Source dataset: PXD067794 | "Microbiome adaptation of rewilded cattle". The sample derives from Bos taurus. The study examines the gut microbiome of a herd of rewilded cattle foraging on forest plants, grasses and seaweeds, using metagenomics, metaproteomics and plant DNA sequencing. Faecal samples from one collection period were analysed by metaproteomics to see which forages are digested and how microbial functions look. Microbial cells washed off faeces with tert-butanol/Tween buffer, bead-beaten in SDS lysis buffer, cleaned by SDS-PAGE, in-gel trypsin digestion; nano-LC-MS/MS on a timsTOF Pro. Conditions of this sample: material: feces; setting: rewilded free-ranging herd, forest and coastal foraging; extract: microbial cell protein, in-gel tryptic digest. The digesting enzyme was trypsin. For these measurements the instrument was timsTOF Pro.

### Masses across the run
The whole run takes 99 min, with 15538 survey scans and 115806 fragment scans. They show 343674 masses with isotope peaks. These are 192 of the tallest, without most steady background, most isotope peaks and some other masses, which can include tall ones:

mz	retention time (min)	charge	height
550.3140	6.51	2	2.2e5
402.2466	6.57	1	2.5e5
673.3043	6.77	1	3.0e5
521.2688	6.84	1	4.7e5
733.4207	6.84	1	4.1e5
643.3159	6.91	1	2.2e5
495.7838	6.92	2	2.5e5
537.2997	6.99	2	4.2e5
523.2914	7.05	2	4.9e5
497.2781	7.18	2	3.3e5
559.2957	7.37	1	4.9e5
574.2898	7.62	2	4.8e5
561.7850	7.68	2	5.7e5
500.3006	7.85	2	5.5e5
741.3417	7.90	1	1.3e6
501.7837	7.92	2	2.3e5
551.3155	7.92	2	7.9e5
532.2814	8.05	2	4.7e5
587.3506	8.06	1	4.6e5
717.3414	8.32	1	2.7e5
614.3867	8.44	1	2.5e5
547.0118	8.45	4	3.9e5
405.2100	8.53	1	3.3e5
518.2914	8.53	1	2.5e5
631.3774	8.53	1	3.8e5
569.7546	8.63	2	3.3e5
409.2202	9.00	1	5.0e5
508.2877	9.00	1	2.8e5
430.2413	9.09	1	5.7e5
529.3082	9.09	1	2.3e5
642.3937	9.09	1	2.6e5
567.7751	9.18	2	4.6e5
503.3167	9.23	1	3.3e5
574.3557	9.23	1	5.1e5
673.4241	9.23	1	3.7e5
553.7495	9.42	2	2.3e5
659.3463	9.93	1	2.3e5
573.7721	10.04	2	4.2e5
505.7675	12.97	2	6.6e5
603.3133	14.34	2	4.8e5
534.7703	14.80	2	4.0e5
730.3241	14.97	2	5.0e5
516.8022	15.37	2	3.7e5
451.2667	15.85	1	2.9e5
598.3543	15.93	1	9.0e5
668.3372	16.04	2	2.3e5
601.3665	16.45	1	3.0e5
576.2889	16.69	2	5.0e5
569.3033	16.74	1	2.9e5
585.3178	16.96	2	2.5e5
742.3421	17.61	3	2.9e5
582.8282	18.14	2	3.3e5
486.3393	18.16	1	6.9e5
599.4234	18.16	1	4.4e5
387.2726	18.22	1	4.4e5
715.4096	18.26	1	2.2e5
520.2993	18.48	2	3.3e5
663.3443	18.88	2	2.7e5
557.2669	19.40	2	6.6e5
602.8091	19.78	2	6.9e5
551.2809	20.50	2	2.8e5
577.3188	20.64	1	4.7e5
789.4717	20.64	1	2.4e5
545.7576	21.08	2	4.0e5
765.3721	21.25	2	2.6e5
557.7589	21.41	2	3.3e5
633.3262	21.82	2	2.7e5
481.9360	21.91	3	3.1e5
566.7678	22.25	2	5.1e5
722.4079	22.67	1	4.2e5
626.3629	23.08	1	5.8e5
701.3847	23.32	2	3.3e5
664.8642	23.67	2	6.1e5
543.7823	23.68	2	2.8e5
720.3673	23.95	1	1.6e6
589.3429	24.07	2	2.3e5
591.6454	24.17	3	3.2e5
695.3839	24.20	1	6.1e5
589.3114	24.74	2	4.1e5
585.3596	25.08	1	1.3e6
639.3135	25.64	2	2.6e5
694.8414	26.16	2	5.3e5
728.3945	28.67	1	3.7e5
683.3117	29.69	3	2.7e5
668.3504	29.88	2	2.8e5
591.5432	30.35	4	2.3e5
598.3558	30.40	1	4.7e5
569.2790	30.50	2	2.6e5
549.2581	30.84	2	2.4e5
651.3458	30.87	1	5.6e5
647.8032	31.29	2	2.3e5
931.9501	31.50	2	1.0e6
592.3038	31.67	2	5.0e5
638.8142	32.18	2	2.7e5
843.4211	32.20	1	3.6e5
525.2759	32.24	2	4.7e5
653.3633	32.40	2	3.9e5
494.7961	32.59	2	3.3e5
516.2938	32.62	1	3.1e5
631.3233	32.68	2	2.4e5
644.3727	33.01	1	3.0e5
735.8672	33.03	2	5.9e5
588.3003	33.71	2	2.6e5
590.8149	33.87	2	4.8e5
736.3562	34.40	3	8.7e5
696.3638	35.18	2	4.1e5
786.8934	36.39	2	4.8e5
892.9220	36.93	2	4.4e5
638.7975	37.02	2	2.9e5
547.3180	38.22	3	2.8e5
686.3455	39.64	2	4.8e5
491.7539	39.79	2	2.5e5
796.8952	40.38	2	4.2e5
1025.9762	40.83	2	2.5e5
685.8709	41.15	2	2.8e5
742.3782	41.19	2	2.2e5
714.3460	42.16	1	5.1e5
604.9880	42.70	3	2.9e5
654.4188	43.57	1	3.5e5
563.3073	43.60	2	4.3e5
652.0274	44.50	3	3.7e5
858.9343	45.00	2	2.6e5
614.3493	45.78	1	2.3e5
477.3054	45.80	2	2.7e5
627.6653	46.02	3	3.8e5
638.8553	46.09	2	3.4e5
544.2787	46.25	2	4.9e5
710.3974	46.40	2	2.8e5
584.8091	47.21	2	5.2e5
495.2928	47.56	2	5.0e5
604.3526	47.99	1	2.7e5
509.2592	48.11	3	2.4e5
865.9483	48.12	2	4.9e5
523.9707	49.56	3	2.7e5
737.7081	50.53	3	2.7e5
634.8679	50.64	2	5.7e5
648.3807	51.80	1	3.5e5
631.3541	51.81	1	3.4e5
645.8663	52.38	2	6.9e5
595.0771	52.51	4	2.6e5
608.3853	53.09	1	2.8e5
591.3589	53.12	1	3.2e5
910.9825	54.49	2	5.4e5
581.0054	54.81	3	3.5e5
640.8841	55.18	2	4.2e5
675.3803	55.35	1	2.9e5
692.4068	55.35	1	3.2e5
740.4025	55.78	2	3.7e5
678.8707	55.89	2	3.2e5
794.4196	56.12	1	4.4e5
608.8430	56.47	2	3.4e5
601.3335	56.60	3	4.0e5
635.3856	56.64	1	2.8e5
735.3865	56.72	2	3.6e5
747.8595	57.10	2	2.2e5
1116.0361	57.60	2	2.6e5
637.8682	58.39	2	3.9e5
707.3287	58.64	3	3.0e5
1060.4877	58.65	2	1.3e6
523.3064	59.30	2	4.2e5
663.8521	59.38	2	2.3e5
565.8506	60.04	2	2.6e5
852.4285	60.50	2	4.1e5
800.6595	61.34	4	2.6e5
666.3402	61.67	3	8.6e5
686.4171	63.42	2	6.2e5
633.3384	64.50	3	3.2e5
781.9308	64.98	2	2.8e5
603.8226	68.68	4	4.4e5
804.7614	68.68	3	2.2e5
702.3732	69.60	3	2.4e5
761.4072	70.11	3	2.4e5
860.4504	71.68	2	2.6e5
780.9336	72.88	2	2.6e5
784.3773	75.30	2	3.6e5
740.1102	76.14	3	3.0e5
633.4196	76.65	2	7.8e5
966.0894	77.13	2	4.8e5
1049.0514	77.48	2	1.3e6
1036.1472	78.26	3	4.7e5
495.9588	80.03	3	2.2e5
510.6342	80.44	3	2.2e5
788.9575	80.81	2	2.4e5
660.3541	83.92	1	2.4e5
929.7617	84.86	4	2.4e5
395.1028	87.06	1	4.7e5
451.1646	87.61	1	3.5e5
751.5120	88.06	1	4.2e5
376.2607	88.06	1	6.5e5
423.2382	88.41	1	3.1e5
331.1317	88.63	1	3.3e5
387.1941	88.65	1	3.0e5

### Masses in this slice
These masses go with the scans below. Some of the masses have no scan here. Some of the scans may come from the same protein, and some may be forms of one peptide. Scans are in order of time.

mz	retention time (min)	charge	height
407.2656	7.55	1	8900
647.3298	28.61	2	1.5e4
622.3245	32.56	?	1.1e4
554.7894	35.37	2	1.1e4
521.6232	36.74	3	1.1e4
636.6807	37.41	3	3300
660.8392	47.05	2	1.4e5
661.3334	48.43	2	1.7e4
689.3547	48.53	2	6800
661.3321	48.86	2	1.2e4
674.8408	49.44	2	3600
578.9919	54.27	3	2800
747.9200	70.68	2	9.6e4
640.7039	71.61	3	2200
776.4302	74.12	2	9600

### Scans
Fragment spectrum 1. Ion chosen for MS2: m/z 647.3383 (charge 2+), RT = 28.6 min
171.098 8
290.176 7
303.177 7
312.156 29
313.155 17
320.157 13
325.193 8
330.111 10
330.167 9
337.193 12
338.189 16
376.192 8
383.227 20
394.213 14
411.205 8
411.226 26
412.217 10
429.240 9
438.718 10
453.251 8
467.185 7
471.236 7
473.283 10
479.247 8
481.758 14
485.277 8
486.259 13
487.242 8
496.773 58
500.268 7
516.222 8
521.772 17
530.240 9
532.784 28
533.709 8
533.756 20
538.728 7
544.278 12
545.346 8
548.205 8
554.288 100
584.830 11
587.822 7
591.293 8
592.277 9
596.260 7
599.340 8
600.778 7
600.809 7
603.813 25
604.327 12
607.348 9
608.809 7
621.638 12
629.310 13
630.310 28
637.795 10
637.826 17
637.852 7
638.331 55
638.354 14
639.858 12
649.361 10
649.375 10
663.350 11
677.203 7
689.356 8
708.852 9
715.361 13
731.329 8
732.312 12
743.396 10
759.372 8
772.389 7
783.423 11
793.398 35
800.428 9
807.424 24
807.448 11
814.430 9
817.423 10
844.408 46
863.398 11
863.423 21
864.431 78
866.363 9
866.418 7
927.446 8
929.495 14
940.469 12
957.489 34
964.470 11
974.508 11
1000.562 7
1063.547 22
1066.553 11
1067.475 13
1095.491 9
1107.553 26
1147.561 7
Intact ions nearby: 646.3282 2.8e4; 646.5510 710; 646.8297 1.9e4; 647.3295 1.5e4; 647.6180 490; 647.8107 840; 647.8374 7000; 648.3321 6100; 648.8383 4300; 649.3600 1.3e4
What each peak is:
337.193 → y2
807.424 → y6
496.773 → y8²⁺
1107.553 → y9
554.288 → y9²⁺
603.813 → y10²⁺
487.242 → b5
731.329 → b7
844.408 → b8
957.489 → b9
479.247 → b9²⁺
1147.561 → b10
320.157 → y2-NH3
545.346 → y4-H2O
940.469 → b9-NH3
929.495 → a9
638.331 → parent-H2O²⁺
Sequence: SVDGKEDLIW[+3.9949]K
Reliability: 85%

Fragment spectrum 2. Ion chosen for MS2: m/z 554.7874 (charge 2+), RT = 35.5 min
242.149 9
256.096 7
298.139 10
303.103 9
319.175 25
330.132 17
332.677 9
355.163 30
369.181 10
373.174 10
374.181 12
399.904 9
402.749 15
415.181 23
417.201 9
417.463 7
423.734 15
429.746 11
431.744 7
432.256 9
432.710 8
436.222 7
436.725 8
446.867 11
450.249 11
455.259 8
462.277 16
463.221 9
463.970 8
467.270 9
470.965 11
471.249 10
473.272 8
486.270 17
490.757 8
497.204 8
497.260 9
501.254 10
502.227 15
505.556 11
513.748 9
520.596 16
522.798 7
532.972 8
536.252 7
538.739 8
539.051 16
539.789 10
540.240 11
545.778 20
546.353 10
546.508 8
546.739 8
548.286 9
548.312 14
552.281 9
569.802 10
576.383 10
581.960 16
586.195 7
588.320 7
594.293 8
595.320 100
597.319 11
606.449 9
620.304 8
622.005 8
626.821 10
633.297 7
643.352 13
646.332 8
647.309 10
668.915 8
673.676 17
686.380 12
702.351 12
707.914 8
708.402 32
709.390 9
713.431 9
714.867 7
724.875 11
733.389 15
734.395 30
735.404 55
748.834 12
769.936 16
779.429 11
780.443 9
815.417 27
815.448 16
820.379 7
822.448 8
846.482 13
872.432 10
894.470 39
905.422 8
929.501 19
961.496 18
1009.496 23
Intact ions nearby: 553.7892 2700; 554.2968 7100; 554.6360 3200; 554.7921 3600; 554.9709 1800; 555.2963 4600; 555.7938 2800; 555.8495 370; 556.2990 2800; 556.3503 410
What each peak is:
319.175 → y3
432.256 → y4
595.320 → y5
708.402 → y6
779.429 → y7
894.470 → y8
1009.496 → y9
330.132 → b3
545.778 → parent-H2O²⁺
415.181 → int(DS[+27.9949]AL)
463.221 → int(S[+27.9949]ALY)
Sequence: VDS[+27.9949]ALYLGSR
Reliability: 90%

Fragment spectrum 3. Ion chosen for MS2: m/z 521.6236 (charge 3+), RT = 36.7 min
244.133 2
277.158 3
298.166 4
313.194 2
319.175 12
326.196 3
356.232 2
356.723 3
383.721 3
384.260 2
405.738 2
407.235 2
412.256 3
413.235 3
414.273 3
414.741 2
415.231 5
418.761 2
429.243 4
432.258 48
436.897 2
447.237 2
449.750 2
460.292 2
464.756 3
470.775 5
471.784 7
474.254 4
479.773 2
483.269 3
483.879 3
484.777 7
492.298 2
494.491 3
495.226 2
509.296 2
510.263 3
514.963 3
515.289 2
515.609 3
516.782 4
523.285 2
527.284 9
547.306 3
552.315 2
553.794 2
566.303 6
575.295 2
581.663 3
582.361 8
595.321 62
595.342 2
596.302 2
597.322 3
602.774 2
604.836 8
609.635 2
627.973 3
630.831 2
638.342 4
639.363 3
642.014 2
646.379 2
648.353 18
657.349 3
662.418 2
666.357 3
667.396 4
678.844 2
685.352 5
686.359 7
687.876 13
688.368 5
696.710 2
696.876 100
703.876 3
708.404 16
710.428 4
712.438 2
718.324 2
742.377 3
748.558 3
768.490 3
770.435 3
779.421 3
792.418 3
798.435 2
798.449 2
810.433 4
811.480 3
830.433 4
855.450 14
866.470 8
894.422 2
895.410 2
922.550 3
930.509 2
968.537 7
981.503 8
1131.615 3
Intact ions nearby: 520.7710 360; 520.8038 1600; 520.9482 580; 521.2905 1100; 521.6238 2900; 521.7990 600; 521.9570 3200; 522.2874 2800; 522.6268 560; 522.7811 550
Relative to scan 2, the neutral mass is about 454.29 Da heavier. Shared peaks include that scan's y3, y4, y5 and y6.
What each peak is:
319.175 → y3
432.258 → y4
595.321 → y5
298.166 → y5²⁺
708.404 → y6
866.470 → y8
981.503 → y9
604.836 → y11²⁺
648.353 → y12²⁺
696.876 → y13²⁺
582.361 → b5
855.450 → b8
968.537 → b9
484.777 → b9²⁺
1131.615 → b10
566.303 → b10²⁺
415.231 → y4-NH3
687.876 → y13-H2O²⁺
688.368 → y13-NH3²⁺
686.359 → b13-NH3²⁺
412.256 → int(PSKV)
527.284 → int(PSKVD)
Sequence: [+57.0215]-IPSKVDSALYLGSR
Reliability: 85%

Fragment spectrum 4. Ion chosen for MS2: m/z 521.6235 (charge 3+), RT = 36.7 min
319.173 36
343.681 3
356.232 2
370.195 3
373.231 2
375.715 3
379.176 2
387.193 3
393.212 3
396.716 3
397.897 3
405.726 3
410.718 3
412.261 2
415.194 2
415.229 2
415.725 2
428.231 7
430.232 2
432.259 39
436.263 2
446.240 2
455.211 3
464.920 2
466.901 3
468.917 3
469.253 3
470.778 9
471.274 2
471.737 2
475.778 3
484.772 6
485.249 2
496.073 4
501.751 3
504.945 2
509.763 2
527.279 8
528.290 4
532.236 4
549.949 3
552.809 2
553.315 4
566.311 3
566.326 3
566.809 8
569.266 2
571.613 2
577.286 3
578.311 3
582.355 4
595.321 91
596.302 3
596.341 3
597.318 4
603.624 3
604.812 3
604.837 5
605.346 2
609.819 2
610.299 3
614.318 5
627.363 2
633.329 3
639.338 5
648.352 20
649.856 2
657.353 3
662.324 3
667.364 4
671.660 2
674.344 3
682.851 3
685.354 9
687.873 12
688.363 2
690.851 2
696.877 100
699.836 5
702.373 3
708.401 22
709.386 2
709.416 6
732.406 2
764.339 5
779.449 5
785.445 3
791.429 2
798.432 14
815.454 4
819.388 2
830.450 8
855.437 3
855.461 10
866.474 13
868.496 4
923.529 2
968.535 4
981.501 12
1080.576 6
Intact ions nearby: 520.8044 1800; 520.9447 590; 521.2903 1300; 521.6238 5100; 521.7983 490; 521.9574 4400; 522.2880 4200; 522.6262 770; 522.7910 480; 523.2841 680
Same precursor as scan 3 and at about the same time. Shared peaks include that scan's y4, y5, y6, y8, y9, y11²⁺, y12²⁺ and y13²⁺.
What each peak is:
319.173 → y3
432.259 → y4
595.321 → y5
708.401 → y6
779.449 → y7
866.474 → y8
981.501 → y9
1080.576 → y10
604.837 → y11²⁺
648.352 → y12²⁺
696.877 → y13²⁺
464.920 → y13³⁺
582.355 → b5
855.461 → b8
428.231 → b8²⁺
968.535 → b9
484.772 → b9²⁺
566.311 → b10²⁺
415.229 → y4-NH3
639.338 → y12-H2O²⁺
687.873 → y13-H2O²⁺
688.363 → y13-NH3²⁺
475.778 → b9-H2O²⁺
430.232 → int(SKVD)
527.279 → int(PSKVD)
614.318 → int(PSKVDS)
Sequence: [+57.0215]-IPSKVDSALYLGSR
Reliability: 85%

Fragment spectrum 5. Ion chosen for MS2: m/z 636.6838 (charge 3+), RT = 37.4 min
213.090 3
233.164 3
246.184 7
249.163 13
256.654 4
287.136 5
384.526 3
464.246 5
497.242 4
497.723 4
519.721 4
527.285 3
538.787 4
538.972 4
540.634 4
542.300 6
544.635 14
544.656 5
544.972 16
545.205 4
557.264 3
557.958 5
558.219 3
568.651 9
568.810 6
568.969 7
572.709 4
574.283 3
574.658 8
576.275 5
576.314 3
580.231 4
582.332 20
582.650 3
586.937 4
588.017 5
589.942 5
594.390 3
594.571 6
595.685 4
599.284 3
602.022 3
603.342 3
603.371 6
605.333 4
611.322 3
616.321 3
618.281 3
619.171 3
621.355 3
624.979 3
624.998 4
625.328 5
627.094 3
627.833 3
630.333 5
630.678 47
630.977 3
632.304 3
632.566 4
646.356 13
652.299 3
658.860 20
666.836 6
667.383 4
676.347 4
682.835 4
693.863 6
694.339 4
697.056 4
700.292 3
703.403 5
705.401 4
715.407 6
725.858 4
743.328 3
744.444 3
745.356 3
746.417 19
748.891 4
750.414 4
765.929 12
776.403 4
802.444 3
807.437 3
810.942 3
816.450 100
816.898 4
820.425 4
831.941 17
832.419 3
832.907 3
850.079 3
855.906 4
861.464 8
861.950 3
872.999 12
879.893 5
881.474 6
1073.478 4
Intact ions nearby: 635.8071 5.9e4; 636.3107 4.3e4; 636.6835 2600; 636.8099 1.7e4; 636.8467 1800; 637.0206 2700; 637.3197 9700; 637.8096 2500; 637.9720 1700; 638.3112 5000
What each peak is:
246.184 → y2
676.347 → y6
658.860 → y11²⁺
715.407 → y12²⁺
765.929 → y13²⁺
816.450 → y14²⁺
544.635 → y14³⁺
872.999 → y15²⁺
582.332 → y15³⁺
667.383 → b11²⁺
831.941 → b14²⁺
881.474 → b15²⁺
807.437 → y14-H2O²⁺
703.403 → b6-NH3
249.163 → a2
630.678 → parent-H2O³⁺
544.972 → y14³⁺ 13C
Sequence: YLTTLKNLRETAEEVK
Reliability: 99%

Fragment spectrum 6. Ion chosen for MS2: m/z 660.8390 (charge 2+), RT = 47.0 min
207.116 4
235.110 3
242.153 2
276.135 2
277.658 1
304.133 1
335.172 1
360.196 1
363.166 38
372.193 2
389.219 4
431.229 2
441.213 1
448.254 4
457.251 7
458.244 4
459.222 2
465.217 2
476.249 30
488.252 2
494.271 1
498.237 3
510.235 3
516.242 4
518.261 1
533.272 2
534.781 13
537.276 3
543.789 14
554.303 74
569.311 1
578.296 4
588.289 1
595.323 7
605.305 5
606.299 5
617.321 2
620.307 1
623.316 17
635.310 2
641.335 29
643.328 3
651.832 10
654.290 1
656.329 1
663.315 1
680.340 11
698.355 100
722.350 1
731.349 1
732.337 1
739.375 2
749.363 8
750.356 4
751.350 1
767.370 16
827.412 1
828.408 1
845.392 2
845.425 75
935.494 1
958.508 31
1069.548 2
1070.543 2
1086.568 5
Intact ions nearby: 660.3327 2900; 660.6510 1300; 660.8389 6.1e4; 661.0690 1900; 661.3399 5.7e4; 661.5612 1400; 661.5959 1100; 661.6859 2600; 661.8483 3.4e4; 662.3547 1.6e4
What each peak is:
360.196 → y3
457.251 → y4
554.303 → y5
641.335 → y6
698.355 → y7
845.425 → y8
958.508 → y9
1086.568 → y10
543.789 → y10²⁺
617.321 → y11²⁺
235.110 → b2
363.166 → b3
476.249 → b4
623.316 → b5
680.340 → b6
767.370 → b7
537.276 → y5-NH3
827.412 → y8-H2O
1069.548 → y10-NH3
534.781 → y10-H2O²⁺
459.222 → b4-NH3
605.305 → b5-H2O
663.315 → b6-NH3
749.363 → b7-H2O
335.172 → a3
448.254 → a4
595.323 → a5
739.375 → a7
651.832 → parent-H2O²⁺
276.135 → int(FQ)
389.219 → int(FQL)
1070.543 → y10-NH3 13C
Sequence: SFQLFGSPPGQR
Reliability: 99%

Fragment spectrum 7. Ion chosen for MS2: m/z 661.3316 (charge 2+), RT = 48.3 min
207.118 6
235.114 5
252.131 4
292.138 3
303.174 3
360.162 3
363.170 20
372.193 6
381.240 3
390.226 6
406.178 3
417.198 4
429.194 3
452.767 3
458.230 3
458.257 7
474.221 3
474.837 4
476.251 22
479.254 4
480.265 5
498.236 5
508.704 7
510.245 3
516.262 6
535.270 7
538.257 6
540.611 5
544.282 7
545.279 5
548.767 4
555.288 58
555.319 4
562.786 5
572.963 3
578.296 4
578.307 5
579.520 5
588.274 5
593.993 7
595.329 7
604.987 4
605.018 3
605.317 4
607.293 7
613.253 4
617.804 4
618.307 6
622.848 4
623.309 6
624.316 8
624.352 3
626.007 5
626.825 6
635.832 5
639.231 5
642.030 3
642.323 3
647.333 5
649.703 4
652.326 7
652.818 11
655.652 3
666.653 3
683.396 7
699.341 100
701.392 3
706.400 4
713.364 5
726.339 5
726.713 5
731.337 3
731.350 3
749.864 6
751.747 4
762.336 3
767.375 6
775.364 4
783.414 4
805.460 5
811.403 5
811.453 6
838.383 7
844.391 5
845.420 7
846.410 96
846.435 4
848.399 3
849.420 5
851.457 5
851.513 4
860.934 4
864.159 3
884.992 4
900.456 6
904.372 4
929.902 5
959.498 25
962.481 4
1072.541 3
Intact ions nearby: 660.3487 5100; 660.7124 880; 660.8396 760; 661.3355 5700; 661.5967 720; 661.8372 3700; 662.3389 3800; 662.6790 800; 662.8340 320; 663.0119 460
Compared with scan 6, the neutral mass is about 0.99 Da heavier. Recurring here: scan 6's b3, b4, b5 and b7. Shifted by that mass: scan 6's y4 to 458.230, y5 to 555.288, y6 to 642.323, y7 to 699.341, y8 to 846.410.
What each peak is:
458.230 → y4
555.288 → y5
642.323 → y6
699.341 → y7
846.410 → y8
959.498 → y9
544.282 → y10²⁺
617.804 → y11²⁺
363.170 → b3
476.251 → b4
623.309 → b5
767.375 → b7
538.257 → y5-NH3
624.316 → y6-H2O
535.270 → y10-H2O²⁺
605.317 → b5-H2O
595.329 → a5
652.326 → parent-H2O²⁺
652.818 → parent-NH3²⁺
Sequence: SFQLFGSPPGQ[+0.9840]R
Reliability: 90%

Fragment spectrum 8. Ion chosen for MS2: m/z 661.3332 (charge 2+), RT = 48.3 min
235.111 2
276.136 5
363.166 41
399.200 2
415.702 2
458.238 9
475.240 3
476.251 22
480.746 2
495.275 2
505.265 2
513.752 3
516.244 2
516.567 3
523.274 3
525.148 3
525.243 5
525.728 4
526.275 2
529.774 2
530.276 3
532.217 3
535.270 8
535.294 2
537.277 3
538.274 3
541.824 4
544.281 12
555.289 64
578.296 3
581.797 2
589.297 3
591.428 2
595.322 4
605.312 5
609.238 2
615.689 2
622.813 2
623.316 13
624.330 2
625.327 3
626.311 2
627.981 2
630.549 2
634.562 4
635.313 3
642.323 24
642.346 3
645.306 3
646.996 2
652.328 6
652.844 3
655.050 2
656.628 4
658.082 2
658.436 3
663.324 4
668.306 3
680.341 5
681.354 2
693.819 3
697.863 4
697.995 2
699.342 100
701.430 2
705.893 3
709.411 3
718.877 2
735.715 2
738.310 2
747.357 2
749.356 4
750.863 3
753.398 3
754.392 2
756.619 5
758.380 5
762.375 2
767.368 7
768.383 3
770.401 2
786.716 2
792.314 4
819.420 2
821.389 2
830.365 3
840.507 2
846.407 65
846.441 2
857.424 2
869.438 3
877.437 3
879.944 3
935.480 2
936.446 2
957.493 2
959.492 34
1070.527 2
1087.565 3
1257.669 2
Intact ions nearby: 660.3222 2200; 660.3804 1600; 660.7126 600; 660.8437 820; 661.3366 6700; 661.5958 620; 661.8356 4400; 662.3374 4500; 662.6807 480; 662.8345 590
Same precursor as scan 7 and at about the same time. Recurring here: scan 7's b7, y4, y5, y6, y7, y8, y9 and y10²⁺.
What each peak is:
458.238 → y4
555.289 → y5
642.323 → y6
699.342 → y7
846.407 → y8
959.492 → y9
1087.565 → y10
544.281 → y10²⁺
235.111 → b2
363.166 → b3
476.251 → b4
623.316 → b5
680.341 → b6
767.368 → b7
1070.527 → y10-NH3
535.270 → y10-H2O²⁺
605.312 → b5-H2O
663.324 → b6-NH3
749.356 → b7-H2O
595.322 → a5
652.328 → parent-H2O²⁺
276.136 → int(FQ)
Sequence: SFQLFGSPPGQ[+0.9840]R
Reliability: 95%

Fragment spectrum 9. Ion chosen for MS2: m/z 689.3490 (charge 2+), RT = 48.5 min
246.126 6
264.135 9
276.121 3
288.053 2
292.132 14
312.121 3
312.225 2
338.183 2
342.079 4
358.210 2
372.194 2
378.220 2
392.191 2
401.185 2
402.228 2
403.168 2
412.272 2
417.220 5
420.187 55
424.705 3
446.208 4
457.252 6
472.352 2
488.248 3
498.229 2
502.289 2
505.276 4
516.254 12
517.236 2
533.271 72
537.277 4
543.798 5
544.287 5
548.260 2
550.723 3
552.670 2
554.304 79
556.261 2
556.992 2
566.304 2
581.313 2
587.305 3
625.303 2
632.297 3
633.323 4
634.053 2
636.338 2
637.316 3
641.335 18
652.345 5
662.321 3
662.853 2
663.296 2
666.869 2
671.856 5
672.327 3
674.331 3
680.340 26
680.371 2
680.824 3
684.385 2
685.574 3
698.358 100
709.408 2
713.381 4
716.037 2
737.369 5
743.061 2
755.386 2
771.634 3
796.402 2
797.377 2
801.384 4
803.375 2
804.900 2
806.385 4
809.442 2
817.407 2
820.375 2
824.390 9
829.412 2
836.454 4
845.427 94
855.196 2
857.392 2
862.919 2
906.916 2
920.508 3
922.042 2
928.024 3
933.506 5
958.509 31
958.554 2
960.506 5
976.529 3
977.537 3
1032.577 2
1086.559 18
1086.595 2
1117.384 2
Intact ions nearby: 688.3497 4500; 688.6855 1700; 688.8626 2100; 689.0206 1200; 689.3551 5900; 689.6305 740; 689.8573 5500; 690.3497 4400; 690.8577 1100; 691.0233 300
Compared with scan 6, this peptide measures about 57.02 Da heavier. The peaks in common include that scan's y4, y5, y6, y7, y8, y9 and y10. Moved by the same mass: that scan's b2 to 292.132, b3 to 420.187, b4 to 533.271, b5 to 680.340, b6 to 737.369.
What each peak is:
457.252 → y4
554.304 → y5
641.335 → y6
698.358 → y7
845.427 → y8
958.509 → y9
1086.559 → y10
292.132 → b2
420.187 → b3
533.271 → b4
680.340 → b5
737.369 → b6
824.390 → b7
537.277 → y5-NH3
806.385 → b7-H2O
264.135 → a2
392.191 → a3
505.276 → a4
652.345 → a5
796.402 → a7
Sequence: [+57.0215]-SFQLFGSPPGQR
Reliability: 65%

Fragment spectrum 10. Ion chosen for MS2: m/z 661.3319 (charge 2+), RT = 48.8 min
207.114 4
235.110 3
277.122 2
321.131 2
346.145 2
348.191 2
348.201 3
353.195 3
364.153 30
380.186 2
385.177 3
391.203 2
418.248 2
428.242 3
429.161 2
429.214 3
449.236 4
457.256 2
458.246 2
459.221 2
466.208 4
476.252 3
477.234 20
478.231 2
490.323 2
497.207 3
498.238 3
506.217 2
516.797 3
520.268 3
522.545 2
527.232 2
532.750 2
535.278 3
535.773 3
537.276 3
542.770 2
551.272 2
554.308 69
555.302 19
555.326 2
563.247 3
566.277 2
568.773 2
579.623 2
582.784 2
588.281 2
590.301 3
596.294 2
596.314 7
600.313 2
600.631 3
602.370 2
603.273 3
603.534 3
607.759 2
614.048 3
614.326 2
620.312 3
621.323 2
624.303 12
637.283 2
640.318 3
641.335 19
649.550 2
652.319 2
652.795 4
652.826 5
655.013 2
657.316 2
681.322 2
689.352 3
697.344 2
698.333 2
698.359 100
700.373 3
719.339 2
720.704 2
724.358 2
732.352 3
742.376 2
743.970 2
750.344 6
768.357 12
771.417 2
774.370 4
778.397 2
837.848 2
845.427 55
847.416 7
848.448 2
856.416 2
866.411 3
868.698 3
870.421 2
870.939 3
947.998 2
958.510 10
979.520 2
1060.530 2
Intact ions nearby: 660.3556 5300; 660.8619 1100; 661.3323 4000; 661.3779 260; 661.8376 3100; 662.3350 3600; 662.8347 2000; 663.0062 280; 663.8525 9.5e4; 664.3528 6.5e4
Against scan 6, this peptide measures about 0.99 Da heavier. Recurring here: scan 6's b2, y4, y5, y6, y7, y8 and y9. Moved by the same mass: that scan's b3 to 364.153, b4 to 477.234, b5 to 624.303, b6 to 681.322, b7 to 768.357.
What each peak is:
457.256 → y4
554.308 → y5
641.335 → y6
698.359 → y7
845.427 → y8
958.510 → y9
235.110 → b2
364.153 → b3
477.234 → b4
624.303 → b5
681.322 → b6
768.357 → b7
537.276 → y5-NH3
535.278 → y10-H2O²⁺
535.773 → y10-NH3²⁺
346.145 → b3-H2O
459.221 → b4-H2O
750.344 → b7-H2O
207.114 → a2
652.319 → parent-H2O²⁺
652.826 → parent-NH3²⁺
Sequence: SFQ[+0.9840]LFGSPPGQR
Reliability: 98%

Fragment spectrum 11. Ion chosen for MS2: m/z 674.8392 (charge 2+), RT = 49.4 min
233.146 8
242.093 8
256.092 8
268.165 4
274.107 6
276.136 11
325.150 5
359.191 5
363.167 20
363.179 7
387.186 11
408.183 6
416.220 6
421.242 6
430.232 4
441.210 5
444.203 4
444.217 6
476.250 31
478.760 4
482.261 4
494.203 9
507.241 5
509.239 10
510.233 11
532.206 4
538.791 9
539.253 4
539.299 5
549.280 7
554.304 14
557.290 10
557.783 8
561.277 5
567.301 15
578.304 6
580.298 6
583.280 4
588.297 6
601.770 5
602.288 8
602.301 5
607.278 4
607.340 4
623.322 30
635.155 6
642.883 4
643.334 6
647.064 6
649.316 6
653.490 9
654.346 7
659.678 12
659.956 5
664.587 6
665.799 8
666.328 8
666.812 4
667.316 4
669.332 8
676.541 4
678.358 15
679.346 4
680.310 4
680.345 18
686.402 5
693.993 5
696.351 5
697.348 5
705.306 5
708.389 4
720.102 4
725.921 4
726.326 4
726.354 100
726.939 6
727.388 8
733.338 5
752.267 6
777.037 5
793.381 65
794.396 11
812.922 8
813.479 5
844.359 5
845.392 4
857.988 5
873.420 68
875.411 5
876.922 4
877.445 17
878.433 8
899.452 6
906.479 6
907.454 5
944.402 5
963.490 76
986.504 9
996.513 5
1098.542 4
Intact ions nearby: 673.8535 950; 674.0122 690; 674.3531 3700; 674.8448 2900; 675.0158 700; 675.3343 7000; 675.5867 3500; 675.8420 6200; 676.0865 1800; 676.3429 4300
Against scan 6, the neutral mass is about 28.00 Da heavier. Recurring here: that scan's b3, b4, b5, b6 and y5. Shifted by that mass, divided by the ion's charge: scan 6's y6 to 669.332, y7 to 726.354, y8 to 873.420, y9 to 986.504, y10²⁺ to 557.783.
What each peak is:
554.304 → y5
669.332 → y6
726.354 → y7
873.420 → y8
986.504 → y9
557.783 → y10²⁺
363.167 → b3
476.250 → b4
623.322 → b5
680.345 → b6
666.328 → parent-NH3²⁺
Sequence: SFQLFGS[+27.9949]PPGQR
Reliability: 90%

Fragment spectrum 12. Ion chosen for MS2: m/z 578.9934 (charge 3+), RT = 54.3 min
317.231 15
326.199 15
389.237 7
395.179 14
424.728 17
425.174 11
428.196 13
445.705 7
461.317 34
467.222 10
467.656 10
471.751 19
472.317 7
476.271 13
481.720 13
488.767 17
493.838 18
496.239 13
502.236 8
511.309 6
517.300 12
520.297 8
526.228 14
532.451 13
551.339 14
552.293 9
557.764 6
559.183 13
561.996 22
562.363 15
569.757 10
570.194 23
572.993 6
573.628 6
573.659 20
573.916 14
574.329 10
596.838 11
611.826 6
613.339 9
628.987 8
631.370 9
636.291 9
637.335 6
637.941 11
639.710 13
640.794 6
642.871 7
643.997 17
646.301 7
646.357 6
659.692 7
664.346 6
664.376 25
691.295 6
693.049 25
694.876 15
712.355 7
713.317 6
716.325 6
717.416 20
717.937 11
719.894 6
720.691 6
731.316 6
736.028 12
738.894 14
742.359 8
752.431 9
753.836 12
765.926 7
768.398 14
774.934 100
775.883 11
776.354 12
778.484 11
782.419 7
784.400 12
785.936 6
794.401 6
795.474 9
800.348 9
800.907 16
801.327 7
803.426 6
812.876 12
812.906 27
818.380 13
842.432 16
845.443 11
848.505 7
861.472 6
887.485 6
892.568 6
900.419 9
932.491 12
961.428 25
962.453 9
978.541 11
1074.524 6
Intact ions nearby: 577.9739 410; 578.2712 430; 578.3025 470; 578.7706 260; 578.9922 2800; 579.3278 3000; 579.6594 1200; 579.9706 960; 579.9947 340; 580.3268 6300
What each peak is:
778.484 → y6
717.416 → y12²⁺
774.934 → y13²⁺
731.316 → b7
694.876 → b12²⁺
551.339 → y9-H2O²⁺
765.926 → y13-H2O²⁺
713.317 → b7-H2O
785.936 → b14-H2O²⁺
572.993 → parent-H2O³⁺
Sequence: SVDGKEDLIW[+3.9949]KLLSK
Reliability: 35%

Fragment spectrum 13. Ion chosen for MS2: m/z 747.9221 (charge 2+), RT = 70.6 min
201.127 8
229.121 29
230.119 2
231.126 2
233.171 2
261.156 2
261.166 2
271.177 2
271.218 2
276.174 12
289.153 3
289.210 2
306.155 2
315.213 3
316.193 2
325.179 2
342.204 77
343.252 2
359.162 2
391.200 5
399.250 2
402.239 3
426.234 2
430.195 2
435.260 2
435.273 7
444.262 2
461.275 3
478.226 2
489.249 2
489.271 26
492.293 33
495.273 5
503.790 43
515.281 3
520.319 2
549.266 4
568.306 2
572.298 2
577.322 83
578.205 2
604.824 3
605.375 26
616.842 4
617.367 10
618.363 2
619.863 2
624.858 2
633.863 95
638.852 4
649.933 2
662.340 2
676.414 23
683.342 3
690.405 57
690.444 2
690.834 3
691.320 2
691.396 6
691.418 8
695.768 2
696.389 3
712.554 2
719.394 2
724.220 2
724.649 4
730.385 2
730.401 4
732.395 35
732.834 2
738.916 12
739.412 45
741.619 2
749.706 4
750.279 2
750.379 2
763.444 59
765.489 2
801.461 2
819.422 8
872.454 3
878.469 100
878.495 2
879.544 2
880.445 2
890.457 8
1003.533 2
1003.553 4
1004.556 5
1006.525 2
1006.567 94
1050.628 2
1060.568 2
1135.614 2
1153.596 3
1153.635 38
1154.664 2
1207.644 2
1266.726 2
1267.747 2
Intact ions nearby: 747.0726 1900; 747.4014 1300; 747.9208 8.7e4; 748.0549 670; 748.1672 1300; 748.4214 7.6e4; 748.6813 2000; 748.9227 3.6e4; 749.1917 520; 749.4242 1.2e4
What each peak is:
435.273 → y3
492.293 → y4
605.375 → y5
676.414 → y6
763.444 → y7
878.469 → y8
1006.567 → y9
503.790 → y9²⁺
1153.635 → y10
577.322 → y10²⁺
1266.726 → y11
633.863 → y11²⁺
690.405 → y12²⁺
229.121 → b2
342.204 → b3
489.271 → b4
617.367 → b5
732.395 → b6
819.422 → b7
890.457 → b8
1003.553 → b9
1060.568 → b10
1207.644 → b11
271.177 → y2-NH3
495.273 → y9-NH3²⁺
1135.614 → y10-H2O
624.858 → y11-H2O²⁺
872.454 → b8-H2O
201.127 → a2
461.275 → a4
738.916 → parent-H2O²⁺
739.412 → parent-NH3²⁺
391.200 → int(FKD)
478.226 → int(FKDS)
1004.556 → b9 13C
Sequence: DLLFKDSALGFLR
Reliability: 99%

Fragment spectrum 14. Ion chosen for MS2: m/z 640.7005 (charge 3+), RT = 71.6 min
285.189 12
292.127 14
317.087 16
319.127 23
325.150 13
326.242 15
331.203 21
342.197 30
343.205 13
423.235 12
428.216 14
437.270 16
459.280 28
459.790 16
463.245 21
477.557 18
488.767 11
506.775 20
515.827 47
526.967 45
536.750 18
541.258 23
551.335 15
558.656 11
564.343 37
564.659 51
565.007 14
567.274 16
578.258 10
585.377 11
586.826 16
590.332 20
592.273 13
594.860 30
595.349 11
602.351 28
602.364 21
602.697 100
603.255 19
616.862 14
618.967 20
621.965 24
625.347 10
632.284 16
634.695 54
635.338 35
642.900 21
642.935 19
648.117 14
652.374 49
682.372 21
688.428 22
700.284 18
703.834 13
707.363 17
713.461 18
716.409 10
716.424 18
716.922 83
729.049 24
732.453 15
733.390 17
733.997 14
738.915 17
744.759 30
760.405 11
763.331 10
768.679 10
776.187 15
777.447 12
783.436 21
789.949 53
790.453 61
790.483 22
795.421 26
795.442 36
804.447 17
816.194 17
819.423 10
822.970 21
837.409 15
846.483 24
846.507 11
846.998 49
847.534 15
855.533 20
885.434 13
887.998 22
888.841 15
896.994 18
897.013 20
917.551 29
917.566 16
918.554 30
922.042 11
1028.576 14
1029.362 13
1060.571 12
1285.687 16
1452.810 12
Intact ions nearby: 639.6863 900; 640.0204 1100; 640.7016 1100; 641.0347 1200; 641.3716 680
Compared with scan 13, the neutral mass is about 425.25 Da heavier. Shared peaks include that scan's b3, b7 and b10. Moved by the same mass, divided by the ion's charge: scan 13's y4 to 917.551 (y8 here), y9²⁺ to 716.424 (y13²⁺ here), y10²⁺ to 789.949 (y14²⁺ here), y11²⁺ to 846.507 (y15²⁺ here).
What each peak is:
331.203 → y3
713.461 → y6
917.551 → y8
459.280 → y8²⁺
515.827 → y9²⁺
551.335 → y10²⁺
594.860 → y11²⁺
652.374 → y12²⁺
716.424 → y13²⁺
789.949 → y14²⁺
846.507 → y15²⁺
602.364 → y16³⁺
342.197 → b3
819.423 → b7
1060.571 → b10
738.915 → b13²⁺
795.442 → b14²⁺
634.695 → parent-H2O³⁺
790.453 → y14²⁺ 13C
918.554 → y8 13C
Sequence: DLLFKDSALGFLRIPSK
Reliability: 99%

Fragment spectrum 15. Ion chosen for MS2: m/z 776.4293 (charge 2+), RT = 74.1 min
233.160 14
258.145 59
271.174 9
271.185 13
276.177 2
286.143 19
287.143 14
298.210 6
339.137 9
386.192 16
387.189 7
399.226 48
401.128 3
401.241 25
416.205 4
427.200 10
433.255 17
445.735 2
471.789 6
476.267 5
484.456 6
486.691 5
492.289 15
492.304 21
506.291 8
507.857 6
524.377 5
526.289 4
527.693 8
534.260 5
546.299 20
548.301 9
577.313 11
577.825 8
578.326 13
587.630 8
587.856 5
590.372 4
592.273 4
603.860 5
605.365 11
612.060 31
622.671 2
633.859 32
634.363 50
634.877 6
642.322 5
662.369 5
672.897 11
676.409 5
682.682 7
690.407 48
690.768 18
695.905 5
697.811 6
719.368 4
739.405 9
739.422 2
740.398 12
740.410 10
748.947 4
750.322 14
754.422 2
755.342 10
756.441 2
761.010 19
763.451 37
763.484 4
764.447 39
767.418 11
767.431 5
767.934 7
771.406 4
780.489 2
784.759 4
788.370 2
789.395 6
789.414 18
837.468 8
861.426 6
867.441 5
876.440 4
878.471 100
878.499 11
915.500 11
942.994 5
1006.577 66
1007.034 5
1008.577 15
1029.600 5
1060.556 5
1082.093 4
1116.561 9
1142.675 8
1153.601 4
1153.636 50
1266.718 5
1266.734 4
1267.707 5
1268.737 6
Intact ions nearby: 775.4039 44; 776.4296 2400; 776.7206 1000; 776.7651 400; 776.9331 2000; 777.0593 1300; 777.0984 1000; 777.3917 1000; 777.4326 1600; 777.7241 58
Relative to scan 13, the neutral mass is about 57.01 Da heavier. Shared peaks include scan 13's y7, y8, y9, y10, y10²⁺, y11, y11²⁺ and y12²⁺. Moved by the same mass: that scan's b2 to 286.143, b3 to 399.226, b4 to 546.299, b6 to 789.414, b7 to 876.440.
What each peak is:
492.289 → y4
605.365 → y5
676.409 → y6
763.451 → y7
878.471 → y8
1006.577 → y9
1153.636 → y10
577.313 → y10²⁺
1266.718 → y11
633.859 → y11²⁺
690.407 → y12²⁺
286.143 → b2
399.226 → b3
546.299 → b4
789.414 → b6
876.440 → b7
1060.556 → b9
271.174 → y2-NH3
771.406 → b6-H2O
258.145 → a2
767.431 → parent-H2O²⁺
387.189 → int(DSAL)
767.934 → parent-H2O²⁺ 13C
Sequence: [+57.0215]-DLLFKDSALGFLR
Reliability: 70%
Other possibilities: D[+57.0215]LLFKDSALGFLR, 15%
The fragments leave the site open.

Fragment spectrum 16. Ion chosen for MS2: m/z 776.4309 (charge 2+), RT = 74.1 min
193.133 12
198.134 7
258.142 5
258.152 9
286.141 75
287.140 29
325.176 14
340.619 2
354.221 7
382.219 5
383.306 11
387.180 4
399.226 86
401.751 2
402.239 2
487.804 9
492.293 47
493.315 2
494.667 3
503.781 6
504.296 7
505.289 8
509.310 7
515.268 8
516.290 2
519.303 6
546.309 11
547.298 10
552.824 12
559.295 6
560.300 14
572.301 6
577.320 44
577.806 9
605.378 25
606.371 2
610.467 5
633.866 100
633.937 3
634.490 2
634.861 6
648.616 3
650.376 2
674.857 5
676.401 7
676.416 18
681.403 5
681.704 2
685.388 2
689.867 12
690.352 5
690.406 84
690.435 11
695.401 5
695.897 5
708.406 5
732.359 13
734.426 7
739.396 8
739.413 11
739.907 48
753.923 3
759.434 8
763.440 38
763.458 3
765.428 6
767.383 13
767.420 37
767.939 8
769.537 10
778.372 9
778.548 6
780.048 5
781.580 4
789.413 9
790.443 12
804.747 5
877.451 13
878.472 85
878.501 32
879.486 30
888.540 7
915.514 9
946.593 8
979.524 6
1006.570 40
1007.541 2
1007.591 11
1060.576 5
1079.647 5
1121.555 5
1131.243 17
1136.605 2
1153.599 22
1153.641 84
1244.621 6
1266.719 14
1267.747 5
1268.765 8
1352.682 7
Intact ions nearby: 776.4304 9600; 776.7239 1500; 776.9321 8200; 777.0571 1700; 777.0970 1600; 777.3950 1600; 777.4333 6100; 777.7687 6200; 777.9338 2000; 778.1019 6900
Relative to scan 13, this peptide measures about 57.02 Da heavier. Recurring here: scan 13's y8, y9, y9²⁺, y10, y10²⁺, y11, y11²⁺ and y12²⁺. Moved by the same mass: that scan's b2 to 286.141, b3 to 399.226, b6 to 789.413, b9 to 1060.576.
What each peak is:
492.293 → y4
605.378 → y5
676.416 → y6
763.440 → y7
878.472 → y8
1006.570 → y9
503.781 → y9²⁺
1153.641 → y10
577.320 → y10²⁺
1266.719 → y11
633.866 → y11²⁺
690.406 → y12²⁺
286.141 → b2
399.226 → b3
789.413 → b6
1060.576 → b9
559.295 → b10²⁺
1136.605 → y10-NH3
681.403 → y12-H2O²⁺
258.142 → a2
767.420 → parent-H2O²⁺
Sequence: [+57.0215]-DLLFKDSALGFLR
Reliability: 75%
Other possibilities: D[+57.0215]LLFKDSALGFLR, 10%
The fragments leave the site open.

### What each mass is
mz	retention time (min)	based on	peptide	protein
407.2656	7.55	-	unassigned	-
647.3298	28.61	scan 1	SVDGKEDLIW[+3.9949]K	LTF
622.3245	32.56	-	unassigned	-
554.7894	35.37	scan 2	VDS[+27.9949]ALYLGSR	LTF
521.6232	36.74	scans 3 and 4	[+57.0215]-IPSKVDSALYLGSR	LTF
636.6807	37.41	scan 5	YLTTLKNLRETAEEVK	LTF
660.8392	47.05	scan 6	SFQLFGSPPGQR	LTF
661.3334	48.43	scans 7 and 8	SFQLFGSPPGQ[+0.9840]R	LTF
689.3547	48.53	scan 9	[+57.0215]-SFQLFGSPPGQR (uncertain)	LTF, if the peptide is right
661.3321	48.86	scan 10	SFQ[+0.9840]LFGSPPGQR	LTF
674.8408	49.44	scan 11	SFQLFGS[+27.9949]PPGQR	LTF
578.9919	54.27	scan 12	SVDGKEDLIW[+3.9949]KLLSK (only a guess)	LTF, if the peptide is right
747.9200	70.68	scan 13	DLLFKDSALGFLR	LTF
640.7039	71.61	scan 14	DLLFKDSALGFLRIPSK	LTF
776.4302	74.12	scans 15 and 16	[+57.0215]-DLLFKDSALGFLR (site uncertain)	LTF

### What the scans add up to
- Scans 1, 2, 3, 4, 5, 6, 7, 8, 10, 11, 13, 14, 15 and 16: 7 peptides of Lactotransferrin (LTF, P24627). These scans cover residues 278-288 and 304-358 of its 708 residues. Scans 9 and 12 may belong here too.